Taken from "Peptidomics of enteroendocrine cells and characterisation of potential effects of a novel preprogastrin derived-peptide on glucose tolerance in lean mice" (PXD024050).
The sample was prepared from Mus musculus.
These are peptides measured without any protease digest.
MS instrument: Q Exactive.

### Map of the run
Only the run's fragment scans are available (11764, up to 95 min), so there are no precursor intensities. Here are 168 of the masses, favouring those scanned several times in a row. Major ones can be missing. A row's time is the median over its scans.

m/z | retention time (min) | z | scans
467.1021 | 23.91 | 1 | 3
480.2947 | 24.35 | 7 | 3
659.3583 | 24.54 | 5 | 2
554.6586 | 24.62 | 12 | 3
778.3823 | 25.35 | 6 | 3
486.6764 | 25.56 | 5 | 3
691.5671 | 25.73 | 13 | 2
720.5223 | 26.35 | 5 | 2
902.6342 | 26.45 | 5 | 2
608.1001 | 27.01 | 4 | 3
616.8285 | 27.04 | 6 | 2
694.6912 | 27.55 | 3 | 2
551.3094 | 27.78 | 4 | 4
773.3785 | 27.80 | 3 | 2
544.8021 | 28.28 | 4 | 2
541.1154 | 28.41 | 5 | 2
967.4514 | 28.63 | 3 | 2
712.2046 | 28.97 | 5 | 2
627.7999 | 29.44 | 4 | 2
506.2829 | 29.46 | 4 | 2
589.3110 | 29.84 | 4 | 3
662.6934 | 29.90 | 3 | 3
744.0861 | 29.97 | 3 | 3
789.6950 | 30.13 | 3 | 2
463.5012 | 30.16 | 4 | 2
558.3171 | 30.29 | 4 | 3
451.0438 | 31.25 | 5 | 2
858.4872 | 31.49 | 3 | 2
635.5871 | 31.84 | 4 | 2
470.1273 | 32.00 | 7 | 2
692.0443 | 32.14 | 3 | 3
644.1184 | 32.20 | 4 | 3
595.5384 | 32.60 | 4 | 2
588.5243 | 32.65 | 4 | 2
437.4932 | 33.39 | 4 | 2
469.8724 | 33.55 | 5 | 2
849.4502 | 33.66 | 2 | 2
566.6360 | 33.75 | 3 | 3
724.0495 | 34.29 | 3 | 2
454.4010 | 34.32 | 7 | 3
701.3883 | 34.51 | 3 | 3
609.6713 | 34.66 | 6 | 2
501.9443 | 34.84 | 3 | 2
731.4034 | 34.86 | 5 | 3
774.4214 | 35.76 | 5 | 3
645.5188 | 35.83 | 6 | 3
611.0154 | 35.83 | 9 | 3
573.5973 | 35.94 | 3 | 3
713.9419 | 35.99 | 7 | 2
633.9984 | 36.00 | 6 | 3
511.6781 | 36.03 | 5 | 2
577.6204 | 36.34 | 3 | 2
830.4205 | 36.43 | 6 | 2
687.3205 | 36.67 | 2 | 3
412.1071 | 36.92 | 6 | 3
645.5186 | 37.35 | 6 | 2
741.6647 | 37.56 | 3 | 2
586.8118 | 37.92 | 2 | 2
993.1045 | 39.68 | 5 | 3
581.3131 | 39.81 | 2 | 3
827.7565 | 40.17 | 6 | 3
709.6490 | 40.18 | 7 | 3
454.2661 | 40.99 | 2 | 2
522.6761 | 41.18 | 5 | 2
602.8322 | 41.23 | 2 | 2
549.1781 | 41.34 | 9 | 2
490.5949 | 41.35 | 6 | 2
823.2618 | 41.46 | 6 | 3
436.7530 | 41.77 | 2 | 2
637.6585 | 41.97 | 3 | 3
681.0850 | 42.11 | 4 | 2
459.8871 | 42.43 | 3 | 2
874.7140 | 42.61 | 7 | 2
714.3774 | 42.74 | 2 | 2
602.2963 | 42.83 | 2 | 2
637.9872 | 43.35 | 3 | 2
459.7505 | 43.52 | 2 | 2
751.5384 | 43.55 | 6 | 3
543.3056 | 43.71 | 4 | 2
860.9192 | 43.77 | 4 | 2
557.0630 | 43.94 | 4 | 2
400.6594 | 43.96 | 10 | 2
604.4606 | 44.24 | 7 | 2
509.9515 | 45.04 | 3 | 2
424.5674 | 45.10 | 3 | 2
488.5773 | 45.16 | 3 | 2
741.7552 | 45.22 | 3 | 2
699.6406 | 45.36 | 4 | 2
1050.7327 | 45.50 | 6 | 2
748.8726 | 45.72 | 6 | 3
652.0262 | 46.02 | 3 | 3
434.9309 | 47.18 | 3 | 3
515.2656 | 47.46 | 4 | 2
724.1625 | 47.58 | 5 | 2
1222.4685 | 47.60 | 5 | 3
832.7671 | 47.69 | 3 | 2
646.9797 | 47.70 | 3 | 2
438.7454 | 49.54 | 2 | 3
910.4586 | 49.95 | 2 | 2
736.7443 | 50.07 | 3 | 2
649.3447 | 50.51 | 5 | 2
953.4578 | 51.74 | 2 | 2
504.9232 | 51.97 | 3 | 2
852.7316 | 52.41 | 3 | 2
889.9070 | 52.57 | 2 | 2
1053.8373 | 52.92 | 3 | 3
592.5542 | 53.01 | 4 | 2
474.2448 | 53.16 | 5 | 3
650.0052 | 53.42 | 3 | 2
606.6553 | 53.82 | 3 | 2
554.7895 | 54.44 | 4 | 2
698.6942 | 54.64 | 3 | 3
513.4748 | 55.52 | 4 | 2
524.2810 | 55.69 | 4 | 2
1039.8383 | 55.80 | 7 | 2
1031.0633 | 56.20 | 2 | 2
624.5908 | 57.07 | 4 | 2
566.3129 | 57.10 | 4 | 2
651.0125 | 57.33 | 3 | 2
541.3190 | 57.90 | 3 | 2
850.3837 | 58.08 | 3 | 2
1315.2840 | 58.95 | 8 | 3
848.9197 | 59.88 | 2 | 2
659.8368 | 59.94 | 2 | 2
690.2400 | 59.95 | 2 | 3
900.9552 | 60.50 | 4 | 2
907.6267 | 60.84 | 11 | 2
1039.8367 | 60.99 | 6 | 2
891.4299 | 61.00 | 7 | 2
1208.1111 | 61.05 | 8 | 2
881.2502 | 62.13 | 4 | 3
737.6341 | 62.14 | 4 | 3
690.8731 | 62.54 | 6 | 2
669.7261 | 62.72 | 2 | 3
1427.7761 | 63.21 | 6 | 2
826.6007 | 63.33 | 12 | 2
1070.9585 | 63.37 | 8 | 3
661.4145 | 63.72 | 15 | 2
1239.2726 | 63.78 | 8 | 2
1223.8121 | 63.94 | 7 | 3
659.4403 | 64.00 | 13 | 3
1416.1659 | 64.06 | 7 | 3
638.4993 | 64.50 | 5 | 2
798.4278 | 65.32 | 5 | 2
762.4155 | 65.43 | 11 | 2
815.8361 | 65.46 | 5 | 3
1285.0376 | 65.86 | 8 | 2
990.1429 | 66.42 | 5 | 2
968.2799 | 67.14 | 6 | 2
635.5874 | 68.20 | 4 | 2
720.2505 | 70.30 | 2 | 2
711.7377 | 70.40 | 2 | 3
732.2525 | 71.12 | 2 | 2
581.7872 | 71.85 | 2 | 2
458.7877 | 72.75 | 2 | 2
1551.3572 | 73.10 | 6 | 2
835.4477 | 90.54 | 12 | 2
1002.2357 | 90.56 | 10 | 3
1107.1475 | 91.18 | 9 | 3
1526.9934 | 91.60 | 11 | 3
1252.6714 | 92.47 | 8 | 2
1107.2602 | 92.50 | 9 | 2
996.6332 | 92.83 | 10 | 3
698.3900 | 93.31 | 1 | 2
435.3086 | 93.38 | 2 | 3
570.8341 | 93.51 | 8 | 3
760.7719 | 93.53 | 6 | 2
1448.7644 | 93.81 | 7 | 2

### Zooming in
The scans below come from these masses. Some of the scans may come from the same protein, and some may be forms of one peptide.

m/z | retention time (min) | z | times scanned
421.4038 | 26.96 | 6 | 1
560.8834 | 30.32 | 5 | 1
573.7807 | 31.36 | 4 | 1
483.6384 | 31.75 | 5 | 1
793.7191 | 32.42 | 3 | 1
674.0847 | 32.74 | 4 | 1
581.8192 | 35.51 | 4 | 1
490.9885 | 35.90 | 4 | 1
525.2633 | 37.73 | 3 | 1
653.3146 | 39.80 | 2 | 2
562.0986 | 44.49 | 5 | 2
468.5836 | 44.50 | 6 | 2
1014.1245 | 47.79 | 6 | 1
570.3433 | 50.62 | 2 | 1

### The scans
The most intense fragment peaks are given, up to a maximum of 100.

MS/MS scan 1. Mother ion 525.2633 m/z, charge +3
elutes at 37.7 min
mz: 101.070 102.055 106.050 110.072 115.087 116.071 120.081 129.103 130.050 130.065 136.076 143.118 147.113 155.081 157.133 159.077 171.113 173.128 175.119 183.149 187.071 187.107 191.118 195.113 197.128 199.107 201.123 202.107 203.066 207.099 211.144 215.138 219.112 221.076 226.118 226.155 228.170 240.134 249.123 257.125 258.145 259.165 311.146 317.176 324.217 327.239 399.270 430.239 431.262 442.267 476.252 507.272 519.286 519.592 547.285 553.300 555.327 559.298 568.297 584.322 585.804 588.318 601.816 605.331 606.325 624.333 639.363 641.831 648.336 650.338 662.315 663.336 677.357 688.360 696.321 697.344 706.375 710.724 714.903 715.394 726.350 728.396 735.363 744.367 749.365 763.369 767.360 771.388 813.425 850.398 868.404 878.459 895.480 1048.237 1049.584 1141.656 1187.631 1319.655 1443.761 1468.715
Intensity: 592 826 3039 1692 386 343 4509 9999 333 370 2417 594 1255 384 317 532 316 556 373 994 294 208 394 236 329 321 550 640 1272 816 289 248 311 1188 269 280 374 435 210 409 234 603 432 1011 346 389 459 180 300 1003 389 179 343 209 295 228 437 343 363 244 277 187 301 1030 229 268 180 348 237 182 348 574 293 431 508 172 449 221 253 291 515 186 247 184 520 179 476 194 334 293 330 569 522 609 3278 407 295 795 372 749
Best match: KVVDYTTAKEFADS
How sure: 0.99
Fragment ions:
m/z 106.050: y1
m/z 221.076: y2
m/z 696.321: y6
m/z 767.360: y7
m/z 868.404: y8
m/z 228.170: b2
m/z 327.239: b3
m/z 442.267: b4
m/z 605.331: b5
m/z 706.375: b6
m/z 878.459: b8
m/z 568.297: b10(2+)
m/z 641.831: b11(2+)
m/z 677.357: b12(2+)
m/z 1468.715: b13
m/z 203.066: y2-H2O
m/z 850.398: y8-H2O
m/z 211.144: b2-NH3
m/z 688.360: b6-H2O
m/z 559.298: b10-H2O(2+)
m/z 726.350: b13-NH3(2+)
m/z 519.592: precursor-NH3(3+)
m/z 476.252: internal AKEF
m/z 102.055: E immonium
m/z 120.081: F immonium
m/z 136.076: Y immonium

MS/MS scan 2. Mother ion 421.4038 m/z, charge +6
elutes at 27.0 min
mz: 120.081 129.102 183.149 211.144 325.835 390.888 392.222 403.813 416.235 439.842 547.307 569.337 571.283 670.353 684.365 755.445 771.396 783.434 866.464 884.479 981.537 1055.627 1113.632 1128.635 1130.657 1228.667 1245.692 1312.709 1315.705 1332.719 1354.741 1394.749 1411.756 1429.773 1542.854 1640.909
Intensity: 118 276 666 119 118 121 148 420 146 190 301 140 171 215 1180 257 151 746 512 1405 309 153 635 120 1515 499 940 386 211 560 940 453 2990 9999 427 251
Best match: IGRIEDVTPIPSDSTRRKGGRRG
How sure: 0.90
Fragment ions:
m/z 1130.657: y10
m/z 1245.692: y11
m/z 1332.719: y12
m/z 1429.773: y13
m/z 1542.854: y14
m/z 547.307: y15(3+)
m/z 569.337: b5
m/z 684.365: b6
m/z 783.434: b7
m/z 392.222: b7(2+)
m/z 884.479: b8
m/z 981.537: b9
m/z 1113.632: y10-NH3
m/z 1228.667: y11-NH3
m/z 1315.705: y12-NH3
m/z 1411.756: y13-H2O
m/z 866.464: b8-H2O
m/z 755.445: a7
m/z 183.149: internal PI-CO
m/z 211.144: internal PI

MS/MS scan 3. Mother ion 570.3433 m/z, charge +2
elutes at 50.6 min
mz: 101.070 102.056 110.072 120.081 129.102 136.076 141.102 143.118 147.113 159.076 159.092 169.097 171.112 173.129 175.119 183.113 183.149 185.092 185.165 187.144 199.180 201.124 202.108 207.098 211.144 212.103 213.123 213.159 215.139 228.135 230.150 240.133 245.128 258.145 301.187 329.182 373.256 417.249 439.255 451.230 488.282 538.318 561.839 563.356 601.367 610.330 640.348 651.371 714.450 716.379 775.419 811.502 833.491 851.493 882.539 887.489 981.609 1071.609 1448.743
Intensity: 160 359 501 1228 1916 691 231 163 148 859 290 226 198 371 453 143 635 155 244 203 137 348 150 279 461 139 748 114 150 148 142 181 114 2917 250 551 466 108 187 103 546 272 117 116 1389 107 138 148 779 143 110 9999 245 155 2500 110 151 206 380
Best match: TGVAPIIDVVR
How sure: 0.99
Fragment ions:
m/z 175.119: y1
m/z 373.256: y3
m/z 488.282: y4
m/z 601.367: y5
m/z 301.187: y5(2+)
m/z 714.450: y6
m/z 811.502: y7
m/z 882.539: y8
m/z 981.609: y9
m/z 159.076: b2
m/z 258.145: b3
m/z 329.182: b4
m/z 240.133: b3-H2O
m/z 230.150: a3
m/z 141.102: internal AP-CO
m/z 143.118: internal VA-CO
m/z 169.097: internal AP
m/z 171.112: internal VA
m/z 183.149: internal PI-CO
m/z 211.144: internal PI
m/z 228.135: internal GVA
m/z 439.255: internal PIID

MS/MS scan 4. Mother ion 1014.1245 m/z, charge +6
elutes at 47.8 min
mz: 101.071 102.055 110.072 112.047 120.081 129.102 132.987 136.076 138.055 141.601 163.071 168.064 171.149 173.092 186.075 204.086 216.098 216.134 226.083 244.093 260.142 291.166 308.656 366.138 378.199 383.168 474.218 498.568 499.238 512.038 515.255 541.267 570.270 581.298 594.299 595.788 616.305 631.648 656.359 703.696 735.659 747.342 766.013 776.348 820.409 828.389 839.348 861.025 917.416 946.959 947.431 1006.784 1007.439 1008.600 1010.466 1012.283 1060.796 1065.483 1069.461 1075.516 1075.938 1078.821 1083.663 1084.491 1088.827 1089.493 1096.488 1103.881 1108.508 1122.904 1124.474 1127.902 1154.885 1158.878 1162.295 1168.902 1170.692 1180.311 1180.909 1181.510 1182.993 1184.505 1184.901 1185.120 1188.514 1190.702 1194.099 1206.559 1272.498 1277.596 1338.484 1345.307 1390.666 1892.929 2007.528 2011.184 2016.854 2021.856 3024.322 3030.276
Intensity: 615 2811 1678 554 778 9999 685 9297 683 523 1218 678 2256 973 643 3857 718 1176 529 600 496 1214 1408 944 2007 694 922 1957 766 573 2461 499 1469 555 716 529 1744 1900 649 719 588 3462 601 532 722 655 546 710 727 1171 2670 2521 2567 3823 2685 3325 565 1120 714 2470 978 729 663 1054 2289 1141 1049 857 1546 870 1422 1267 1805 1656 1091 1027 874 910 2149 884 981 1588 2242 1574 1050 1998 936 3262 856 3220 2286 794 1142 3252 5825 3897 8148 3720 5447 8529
Best match: not identified

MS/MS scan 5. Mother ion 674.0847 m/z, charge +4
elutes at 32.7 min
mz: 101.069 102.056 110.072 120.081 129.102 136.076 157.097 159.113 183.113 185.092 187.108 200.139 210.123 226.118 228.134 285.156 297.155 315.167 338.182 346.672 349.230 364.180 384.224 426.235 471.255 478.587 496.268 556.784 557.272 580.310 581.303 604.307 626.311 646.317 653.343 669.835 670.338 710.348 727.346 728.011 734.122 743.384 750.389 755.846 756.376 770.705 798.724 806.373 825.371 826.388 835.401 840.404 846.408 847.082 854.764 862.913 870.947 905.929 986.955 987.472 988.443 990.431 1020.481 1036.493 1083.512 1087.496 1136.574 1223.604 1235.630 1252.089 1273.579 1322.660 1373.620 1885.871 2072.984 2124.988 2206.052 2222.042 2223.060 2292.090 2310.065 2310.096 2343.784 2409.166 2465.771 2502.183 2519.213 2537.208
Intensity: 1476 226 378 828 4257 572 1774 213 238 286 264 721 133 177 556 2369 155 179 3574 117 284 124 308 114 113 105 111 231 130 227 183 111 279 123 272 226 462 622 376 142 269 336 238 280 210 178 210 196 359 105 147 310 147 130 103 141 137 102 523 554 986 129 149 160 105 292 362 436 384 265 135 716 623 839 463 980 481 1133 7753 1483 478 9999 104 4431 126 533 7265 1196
Best match: GVQVSPSGEKITHTGQVYDEKDYR
How sure: 0.99
Fragment ions:
m/z 338.182: y2
m/z 581.303: y4
m/z 710.348: y5
m/z 825.371: y6
m/z 988.443: y7
m/z 1087.496: y8
m/z 1373.620: y11
m/z 755.846: y12(2+)
m/z 806.373: y13(2+)
m/z 862.913: y14(2+)
m/z 2223.060: y19
m/z 2310.096: y20
m/z 770.705: y20(3+)
m/z 2409.166: y21
m/z 2537.208: y22
m/z 846.408: y22(3+)
m/z 157.097: b2
m/z 285.156: b3
m/z 384.224: b4
m/z 471.255: b5
m/z 2519.213: b23
m/z 840.404: b23(3+)
m/z 346.672: y5-H2O(2+)
m/z 2206.052: y19-NH3
m/z 2292.090: y20-H2O
m/z 2502.183: b23-NH3
m/z 129.102: a2
m/z 669.835: precursor-NH3(4+)
m/z 159.113: internal VS-CO
m/z 185.092: internal SP
m/z 187.108: internal VS
m/z 200.139: internal VQ-CO
m/z 228.134: internal VQ
m/z 297.155: internal QVS-H2O
m/z 315.167: internal QVS
m/z 101.069: Q immonium
m/z 102.056: E immonium
m/z 110.072: H immonium
m/z 136.076: Y immonium

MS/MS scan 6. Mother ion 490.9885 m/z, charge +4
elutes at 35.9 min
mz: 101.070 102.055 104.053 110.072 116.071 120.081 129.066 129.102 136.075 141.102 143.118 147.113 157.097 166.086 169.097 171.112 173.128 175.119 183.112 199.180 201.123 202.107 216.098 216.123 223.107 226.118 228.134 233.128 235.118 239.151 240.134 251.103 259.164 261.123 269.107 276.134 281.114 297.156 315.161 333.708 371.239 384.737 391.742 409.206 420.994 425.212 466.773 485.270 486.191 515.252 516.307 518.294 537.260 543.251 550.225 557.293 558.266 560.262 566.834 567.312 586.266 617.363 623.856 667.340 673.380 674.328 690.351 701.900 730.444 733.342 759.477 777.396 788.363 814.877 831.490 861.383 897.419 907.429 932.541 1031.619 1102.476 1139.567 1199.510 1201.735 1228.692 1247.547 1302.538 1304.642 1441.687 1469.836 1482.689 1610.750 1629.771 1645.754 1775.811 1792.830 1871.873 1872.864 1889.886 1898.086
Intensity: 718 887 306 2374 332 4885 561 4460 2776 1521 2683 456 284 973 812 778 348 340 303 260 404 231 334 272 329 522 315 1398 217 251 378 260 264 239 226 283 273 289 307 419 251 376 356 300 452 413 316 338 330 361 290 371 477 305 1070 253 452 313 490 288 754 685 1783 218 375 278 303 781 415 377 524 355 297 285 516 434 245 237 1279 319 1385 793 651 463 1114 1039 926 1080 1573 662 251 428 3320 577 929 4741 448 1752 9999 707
Best match: APYSTHFQLQNHQKDF
How sure: 0.99
Fragment ions:
m/z 166.086: y1
m/z 281.114: y2
m/z 409.206: y3
m/z 537.260: y4
m/z 674.328: y5
m/z 788.363: y6
m/z 515.252: y8(2+)
m/z 1304.642: y10
m/z 1441.687: y11
m/z 1629.771: y13
m/z 1792.830: y14
m/z 1889.886: y15
m/z 169.097: b2
m/z 1139.567: y9-H2O
m/z 1775.811: y14-NH3
m/z 1871.873: y15-H2O
m/z 1872.864: y15-NH3
m/z 141.102: a2
m/z 223.107: internal YS-CO
m/z 233.128: internal PY-CO
m/z 251.103: internal YS
m/z 261.123: internal PY
m/z 276.134: internal FQ
m/z 101.070: Q immonium
m/z 110.072: H immonium
m/z 120.081: F immonium
m/z 136.075: Y immonium

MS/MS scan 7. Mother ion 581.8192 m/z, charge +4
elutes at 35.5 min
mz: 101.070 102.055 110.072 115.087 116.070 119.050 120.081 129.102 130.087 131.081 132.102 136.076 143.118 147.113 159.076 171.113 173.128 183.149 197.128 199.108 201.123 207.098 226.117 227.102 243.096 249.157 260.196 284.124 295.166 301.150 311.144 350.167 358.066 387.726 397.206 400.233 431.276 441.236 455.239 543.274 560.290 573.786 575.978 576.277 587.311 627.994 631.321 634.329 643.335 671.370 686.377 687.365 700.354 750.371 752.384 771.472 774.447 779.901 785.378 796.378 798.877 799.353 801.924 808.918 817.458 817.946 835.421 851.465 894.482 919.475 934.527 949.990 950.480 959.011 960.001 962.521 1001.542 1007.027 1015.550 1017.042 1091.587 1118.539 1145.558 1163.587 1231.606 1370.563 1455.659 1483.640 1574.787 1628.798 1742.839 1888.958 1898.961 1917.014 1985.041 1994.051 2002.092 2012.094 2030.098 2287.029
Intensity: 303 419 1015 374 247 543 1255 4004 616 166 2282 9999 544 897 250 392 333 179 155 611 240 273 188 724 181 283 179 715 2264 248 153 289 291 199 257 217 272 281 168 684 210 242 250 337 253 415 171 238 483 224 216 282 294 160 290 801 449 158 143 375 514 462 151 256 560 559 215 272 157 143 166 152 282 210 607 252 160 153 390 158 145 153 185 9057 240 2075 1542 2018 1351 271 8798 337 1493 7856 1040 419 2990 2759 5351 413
Best match: KSKENVLYKKQEGTPEGLYL
How sure: 0.90
Fragment ions:
m/z 132.102: y1
m/z 295.166: y2
m/z 587.311: b5
m/z 686.377: b6
m/z 400.233: b7(2+)
m/z 962.521: b8
m/z 817.458: b14(2+)
m/z 1917.014: b17
m/z 959.011: b17(2+)
m/z 2030.098: b18
m/z 1015.550: b18(2+)
m/z 199.108: b2-NH3
m/z 949.990: b17-H2O(2+)
m/z 950.480: b17-NH3(2+)
m/z 2012.094: b18-H2O
m/z 1007.027: b18-NH3(2+)
m/z 2002.092: a18
m/z 284.124: internal PEG
m/z 397.206: internal PEGL
m/z 101.070: Q immonium
m/z 102.055: E immonium
m/z 136.076: Y immonium

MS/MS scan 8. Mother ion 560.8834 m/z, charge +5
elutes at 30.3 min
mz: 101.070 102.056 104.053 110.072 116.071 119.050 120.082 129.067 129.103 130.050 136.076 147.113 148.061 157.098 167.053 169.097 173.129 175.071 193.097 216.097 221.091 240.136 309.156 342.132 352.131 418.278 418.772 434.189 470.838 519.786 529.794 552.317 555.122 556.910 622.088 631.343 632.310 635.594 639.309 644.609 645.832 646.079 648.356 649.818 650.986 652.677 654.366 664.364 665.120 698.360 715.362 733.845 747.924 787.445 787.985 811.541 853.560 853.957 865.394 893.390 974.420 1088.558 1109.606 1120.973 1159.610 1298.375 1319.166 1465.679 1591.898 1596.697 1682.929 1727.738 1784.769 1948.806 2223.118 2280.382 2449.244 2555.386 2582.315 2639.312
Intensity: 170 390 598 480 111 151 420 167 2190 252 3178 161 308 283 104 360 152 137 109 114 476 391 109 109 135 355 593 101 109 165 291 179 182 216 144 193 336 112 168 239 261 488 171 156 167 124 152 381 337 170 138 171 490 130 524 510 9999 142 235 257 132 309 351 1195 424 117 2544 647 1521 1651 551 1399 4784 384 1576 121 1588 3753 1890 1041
Best match: YGMMSDYGTARRTGTPSDPRRRLR
How sure: 0.60
Next best: none of these (0.40)
Fragment ions:
m/z 853.560: y6
m/z 1159.610: y20(2+)
m/z 2449.244: y21
m/z 1319.166: y23(2+)
m/z 221.091: b2
m/z 352.131: b3
m/z 974.420: b18(2+)
m/z 418.772: y6-NH3(2+)
m/z 1727.738: b16-H2O
m/z 193.097: a2
m/z 104.053: M immonium
m/z 136.076: Y immonium

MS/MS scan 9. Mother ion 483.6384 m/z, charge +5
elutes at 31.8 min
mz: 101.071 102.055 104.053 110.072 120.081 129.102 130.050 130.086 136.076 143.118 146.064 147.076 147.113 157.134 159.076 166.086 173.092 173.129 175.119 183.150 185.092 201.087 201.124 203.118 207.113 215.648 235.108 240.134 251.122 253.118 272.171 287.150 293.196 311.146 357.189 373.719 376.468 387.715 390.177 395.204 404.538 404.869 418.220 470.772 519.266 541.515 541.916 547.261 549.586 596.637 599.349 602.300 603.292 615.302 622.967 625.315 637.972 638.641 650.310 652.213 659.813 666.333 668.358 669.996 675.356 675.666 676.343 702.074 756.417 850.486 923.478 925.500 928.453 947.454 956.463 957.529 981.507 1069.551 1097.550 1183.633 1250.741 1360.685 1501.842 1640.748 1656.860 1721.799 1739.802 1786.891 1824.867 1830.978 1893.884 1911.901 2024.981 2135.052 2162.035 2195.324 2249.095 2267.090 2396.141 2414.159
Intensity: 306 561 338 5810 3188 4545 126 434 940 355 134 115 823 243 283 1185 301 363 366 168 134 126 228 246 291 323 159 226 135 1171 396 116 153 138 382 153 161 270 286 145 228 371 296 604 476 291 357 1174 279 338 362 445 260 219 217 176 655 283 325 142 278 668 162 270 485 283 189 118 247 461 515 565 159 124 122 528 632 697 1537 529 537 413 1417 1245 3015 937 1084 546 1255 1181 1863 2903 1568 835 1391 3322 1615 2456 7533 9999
Best match: FRGGEKVGEHNGGRDLDSLHSF
How sure: 0.99
Fragment ions:
m/z 166.086: y1
m/z 253.118: y2
m/z 390.177: y3
m/z 602.300: y11(2+)
m/z 1640.748: y15
m/z 1739.802: y16
m/z 2267.090: y21
m/z 418.220: b4
m/z 547.261: b5
m/z 675.356: b6
m/z 387.715: b7(2+)
m/z 1097.550: b10
m/z 404.538: b11(3+)
m/z 1824.867: b17
m/z 1911.901: b18
m/z 956.463: b18(2+)
m/z 637.972: b18(3+)
m/z 2024.981: b19
m/z 675.666: b19(3+)
m/z 2162.035: b20
m/z 2249.095: b21
m/z 235.108: y2-H2O
m/z 650.310: y12-H2O(2+)
m/z 1721.799: y16-H2O
m/z 287.150: b2-NH3
m/z 756.417: b7-H2O
m/z 1893.884: b18-H2O
m/z 947.454: b18-H2O(2+)
m/z 519.266: a5
m/z 1069.551: a10
m/z 2414.159: precursor
m/z 173.129: internal SL-CO
m/z 201.124: internal SL
m/z 102.055: E immonium
m/z 110.072: H immonium
m/z 120.081: F immonium

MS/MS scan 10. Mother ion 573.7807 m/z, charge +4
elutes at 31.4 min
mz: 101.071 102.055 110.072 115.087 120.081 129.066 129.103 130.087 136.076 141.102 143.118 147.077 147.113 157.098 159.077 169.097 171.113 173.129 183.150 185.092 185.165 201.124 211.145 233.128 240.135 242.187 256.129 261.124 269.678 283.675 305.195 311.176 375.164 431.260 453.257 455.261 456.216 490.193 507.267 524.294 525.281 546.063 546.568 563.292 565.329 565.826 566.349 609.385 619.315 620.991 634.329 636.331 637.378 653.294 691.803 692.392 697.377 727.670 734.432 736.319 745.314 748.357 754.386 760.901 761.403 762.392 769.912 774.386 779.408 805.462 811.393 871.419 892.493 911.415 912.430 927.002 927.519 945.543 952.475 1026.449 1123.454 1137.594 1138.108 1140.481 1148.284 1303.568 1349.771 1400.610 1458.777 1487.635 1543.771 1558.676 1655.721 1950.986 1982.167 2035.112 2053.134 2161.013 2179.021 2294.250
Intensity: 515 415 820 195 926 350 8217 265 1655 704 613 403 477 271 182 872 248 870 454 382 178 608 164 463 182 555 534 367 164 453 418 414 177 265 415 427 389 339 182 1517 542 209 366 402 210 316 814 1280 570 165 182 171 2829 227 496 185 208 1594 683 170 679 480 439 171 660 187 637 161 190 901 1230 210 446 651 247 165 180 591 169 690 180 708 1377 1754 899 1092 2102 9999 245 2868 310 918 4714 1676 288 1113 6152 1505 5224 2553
Best match: IPRAQAPASPYNDYEGRKGDS
How sure: 0.99
Fragment ions:
m/z 619.315: y6
m/z 748.357: y7
m/z 911.415: y8
m/z 456.216: y8(2+)
m/z 1026.449: y9
m/z 1140.481: y10
m/z 1303.568: y11
m/z 1400.610: y12
m/z 1487.635: y13
m/z 1558.676: y14
m/z 1655.721: y15
m/z 2179.021: y20
m/z 211.145: b2
m/z 566.349: b5
m/z 283.675: b5(2+)
m/z 637.378: b6
m/z 734.432: b7
m/z 805.462: b8
m/z 892.493: b9
m/z 1123.454: y10-NH3
m/z 691.803: y12-H2O(2+)
m/z 2161.013: y20-H2O
m/z 183.150: a2
m/z 609.385: a6
m/z 141.102: internal AP-CO
m/z 157.098: internal SP-CO
m/z 159.077: internal AS
m/z 169.097: internal AP
m/z 185.092: internal SP
m/z 233.128: internal PY-CO
m/z 240.135: internal APA
m/z 256.129: internal PAS
m/z 261.124: internal PY
m/z 375.164: internal PYN
m/z 453.257: internal PRAQ
m/z 490.193: internal PYND
m/z 524.294: internal PRAQA
m/z 101.071: Q immonium
m/z 102.055: E immonium
m/z 136.076: Y immonium

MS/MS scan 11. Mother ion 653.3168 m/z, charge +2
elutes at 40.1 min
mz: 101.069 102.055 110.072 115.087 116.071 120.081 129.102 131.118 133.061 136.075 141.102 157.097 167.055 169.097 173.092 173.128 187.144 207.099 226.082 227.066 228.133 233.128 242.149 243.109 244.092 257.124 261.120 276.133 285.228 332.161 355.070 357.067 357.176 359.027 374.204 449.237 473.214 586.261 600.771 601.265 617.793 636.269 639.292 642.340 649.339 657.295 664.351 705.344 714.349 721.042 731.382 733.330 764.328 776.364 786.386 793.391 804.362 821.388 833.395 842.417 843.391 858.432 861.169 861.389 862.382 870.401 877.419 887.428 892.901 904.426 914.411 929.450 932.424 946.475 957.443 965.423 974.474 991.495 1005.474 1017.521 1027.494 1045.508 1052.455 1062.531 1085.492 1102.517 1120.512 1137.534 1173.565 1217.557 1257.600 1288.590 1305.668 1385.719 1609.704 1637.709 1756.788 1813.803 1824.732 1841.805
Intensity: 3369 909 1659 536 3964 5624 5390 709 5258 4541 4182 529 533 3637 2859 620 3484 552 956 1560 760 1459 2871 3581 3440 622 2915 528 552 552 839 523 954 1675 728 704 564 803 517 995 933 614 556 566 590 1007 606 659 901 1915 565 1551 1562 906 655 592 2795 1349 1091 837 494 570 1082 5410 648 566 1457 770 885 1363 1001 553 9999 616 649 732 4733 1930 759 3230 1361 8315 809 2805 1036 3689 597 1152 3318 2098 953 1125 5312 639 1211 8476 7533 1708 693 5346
Compared with scan 6, the neutral mass is about 655.31 Da lighter. Shared peaks include that scan's b2. Moved by the same mass: that scan's y6 to 133.061 (y1 here), y10 to 649.339 (y5 here), y11 to 786.386 (y6 here), y13 to 974.474 (y8 here), y14 to 1137.534 (y9 here).
Best match: APYSTHFQLQN
How sure: 0.99
Fragment ions:
m/z 133.061: y1
m/z 261.120: y2
m/z 374.204: y3
m/z 649.339: y5
m/z 786.386: y6
m/z 887.428: y7
m/z 974.474: y8
m/z 1137.534: y9
m/z 617.793: y10(2+)
m/z 169.097: b2
m/z 332.161: b3
m/z 657.295: b6
m/z 804.362: b7
m/z 932.424: b8
m/z 1045.508: b9
m/z 1173.565: b10
m/z 243.109: y2-H2O
m/z 244.092: y2-NH3
m/z 357.176: y3-NH3
m/z 870.401: y7-NH3
m/z 957.443: y8-NH3
m/z 1120.512: y9-NH3
m/z 1217.557: y10-NH3
m/z 639.292: b6-H2O
m/z 914.411: b8-H2O
m/z 1027.494: b9-H2O
m/z 141.102: a2
m/z 904.426: a8
m/z 473.214: internal STHF
m/z 586.261: internal PYSTH
m/z 733.330: internal PYSTHF
m/z 110.072: H immonium
m/z 120.081: F immonium
m/z 136.075: Y immonium

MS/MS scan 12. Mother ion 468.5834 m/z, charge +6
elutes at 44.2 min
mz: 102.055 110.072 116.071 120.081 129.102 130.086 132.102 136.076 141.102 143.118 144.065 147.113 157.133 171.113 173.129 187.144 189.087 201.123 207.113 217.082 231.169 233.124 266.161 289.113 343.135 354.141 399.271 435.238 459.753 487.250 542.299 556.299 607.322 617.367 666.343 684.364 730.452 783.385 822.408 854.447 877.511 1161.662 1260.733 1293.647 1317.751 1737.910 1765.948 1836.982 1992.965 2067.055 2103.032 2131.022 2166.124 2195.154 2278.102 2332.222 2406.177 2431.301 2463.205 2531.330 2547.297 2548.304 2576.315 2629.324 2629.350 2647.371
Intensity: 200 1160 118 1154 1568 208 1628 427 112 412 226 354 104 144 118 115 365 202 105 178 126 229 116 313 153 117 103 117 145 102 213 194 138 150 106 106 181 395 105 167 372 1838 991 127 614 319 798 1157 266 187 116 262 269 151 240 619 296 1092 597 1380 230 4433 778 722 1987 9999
Best match: DTHKSEIAHRFKDLGEEHFKGLVL
How sure: 0.90
Fragment ions:
m/z 132.102: y1
m/z 231.169: y2
m/z 217.082: b2
m/z 354.141: b3
m/z 783.385: b13(2+)
m/z 2131.022: b18
m/z 2278.102: b19
m/z 2406.177: b20
m/z 2463.205: b21
m/z 2576.315: b22
m/z 556.299: y10-NH3(2+)
m/z 189.087: a2
m/z 2103.032: a18
m/z 2548.304: a22
m/z 102.055: E immonium
m/z 110.072: H immonium
m/z 120.081: F immonium

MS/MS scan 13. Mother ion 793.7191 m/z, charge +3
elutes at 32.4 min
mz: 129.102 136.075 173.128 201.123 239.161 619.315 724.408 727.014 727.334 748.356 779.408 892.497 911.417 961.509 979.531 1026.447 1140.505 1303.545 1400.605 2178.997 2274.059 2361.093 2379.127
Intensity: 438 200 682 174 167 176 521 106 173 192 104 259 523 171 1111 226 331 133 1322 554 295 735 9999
Compared with scan 10, this peptide measures about 87.04 Da heavier. The peaks in common include scan 10's y6, y7, y8, y9, y11, y12 and y20. Shifted by that mass: that scan's b6 to 724.408 (b7 here), b8 to 892.497 (b9 here), b9 to 979.531 (b10 here).
Best match: SIPRAQAPASPYNDYEGRKGDS
How sure: 0.99
Fragment ions:
m/z 619.315: y6
m/z 748.356: y7
m/z 911.417: y8
m/z 1026.447: y9
m/z 1303.545: y11
m/z 1400.605: y12
m/z 2178.997: y20
m/z 201.123: b2
m/z 724.408: b7
m/z 892.497: b9
m/z 979.531: b10
m/z 2274.059: b21
m/z 961.509: b10-H2O
m/z 173.128: a2
m/z 2379.127: precursor
m/z 136.075: Y immonium

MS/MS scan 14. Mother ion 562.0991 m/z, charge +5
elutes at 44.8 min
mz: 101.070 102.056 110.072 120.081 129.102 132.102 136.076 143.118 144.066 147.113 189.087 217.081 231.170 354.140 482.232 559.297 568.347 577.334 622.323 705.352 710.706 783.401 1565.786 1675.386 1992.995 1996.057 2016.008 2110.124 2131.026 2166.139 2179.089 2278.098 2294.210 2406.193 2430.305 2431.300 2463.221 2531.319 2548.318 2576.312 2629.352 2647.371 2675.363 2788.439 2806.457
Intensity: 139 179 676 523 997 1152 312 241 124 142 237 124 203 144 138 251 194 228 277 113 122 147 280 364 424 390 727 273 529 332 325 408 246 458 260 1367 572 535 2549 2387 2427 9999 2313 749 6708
The same neutral mass as scan 12, in a different charge state. Recurring here: scan 12's b13(2+), b18, b19, b20, b21, b22, y1 and y2.
Best match: DTHKSEIAHRFKDLGEEHFKGLVL
How sure: 0.99
Fragment ions:
m/z 132.102: y1
m/z 231.170: y2
m/z 1996.057: y17
m/z 217.081: b2
m/z 354.140: b3
m/z 482.232: b4
m/z 1565.786: b13
m/z 783.401: b13(2+)
m/z 2131.026: b18
m/z 2278.098: b19
m/z 2406.193: b20
m/z 2463.221: b21
m/z 2576.312: b22
m/z 2675.363: b23
m/z 189.087: a2
m/z 2548.318: a22
m/z 2647.371: a23
m/z 2806.457: precursor
m/z 102.056: E immonium
m/z 110.072: H immonium
m/z 120.081: F immonium

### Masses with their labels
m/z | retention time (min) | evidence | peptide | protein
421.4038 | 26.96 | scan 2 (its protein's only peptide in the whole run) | IGRIEDVTPIPSDSTRRKGGRRG | Rps14 (rests on one peptide)
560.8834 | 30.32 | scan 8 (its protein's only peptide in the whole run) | YGMMSDYGTARRTGTPSDPRRRLR (uncertain) | Ctnnd1, if the peptide is right (rests on one peptide)
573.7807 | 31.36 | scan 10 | IPRAQAPASPYNDYEGRKGDS | Gprc5a
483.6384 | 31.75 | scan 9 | FRGGEKVGEHNGGRDLDSLHSF | Txndc5
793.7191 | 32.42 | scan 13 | SIPRAQAPASPYNDYEGRKGDS | Gprc5a
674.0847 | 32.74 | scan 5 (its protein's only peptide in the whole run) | GVQVSPSGEKITHTGQVYDEKDYR | Ndufs6 (rests on one peptide)
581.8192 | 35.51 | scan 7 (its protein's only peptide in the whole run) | KSKENVLYKKQEGTPEGLYL | Psmc1 (rests on one peptide)
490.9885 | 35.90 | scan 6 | APYSTHFQLQNHQKDF | Gprc5a
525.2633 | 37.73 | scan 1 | KVVDYTTAKEFADS | Rab1a
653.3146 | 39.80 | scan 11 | APYSTHFQLQN | Gprc5a
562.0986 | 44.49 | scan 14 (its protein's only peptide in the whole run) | DTHKSEIAHRFKDLGEEHFKGLVL | ALB of Bos taurus, a contaminant (rests on one peptide)
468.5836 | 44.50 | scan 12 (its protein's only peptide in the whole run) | DTHKSEIAHRFKDLGEEHFKGLVL | ALB of Bos taurus, a contaminant (rests on one peptide)
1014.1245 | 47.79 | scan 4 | not assigned | -
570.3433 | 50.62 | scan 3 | TGVAPIIDVVR | Rpl27a

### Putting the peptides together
- Scans 6, 10, 11 and 13: 4 peptides of Retinoic acid-induced protein 3 (Gprc5a, Q8BHL4). These scans cover residues 319-356 of its 356 residues.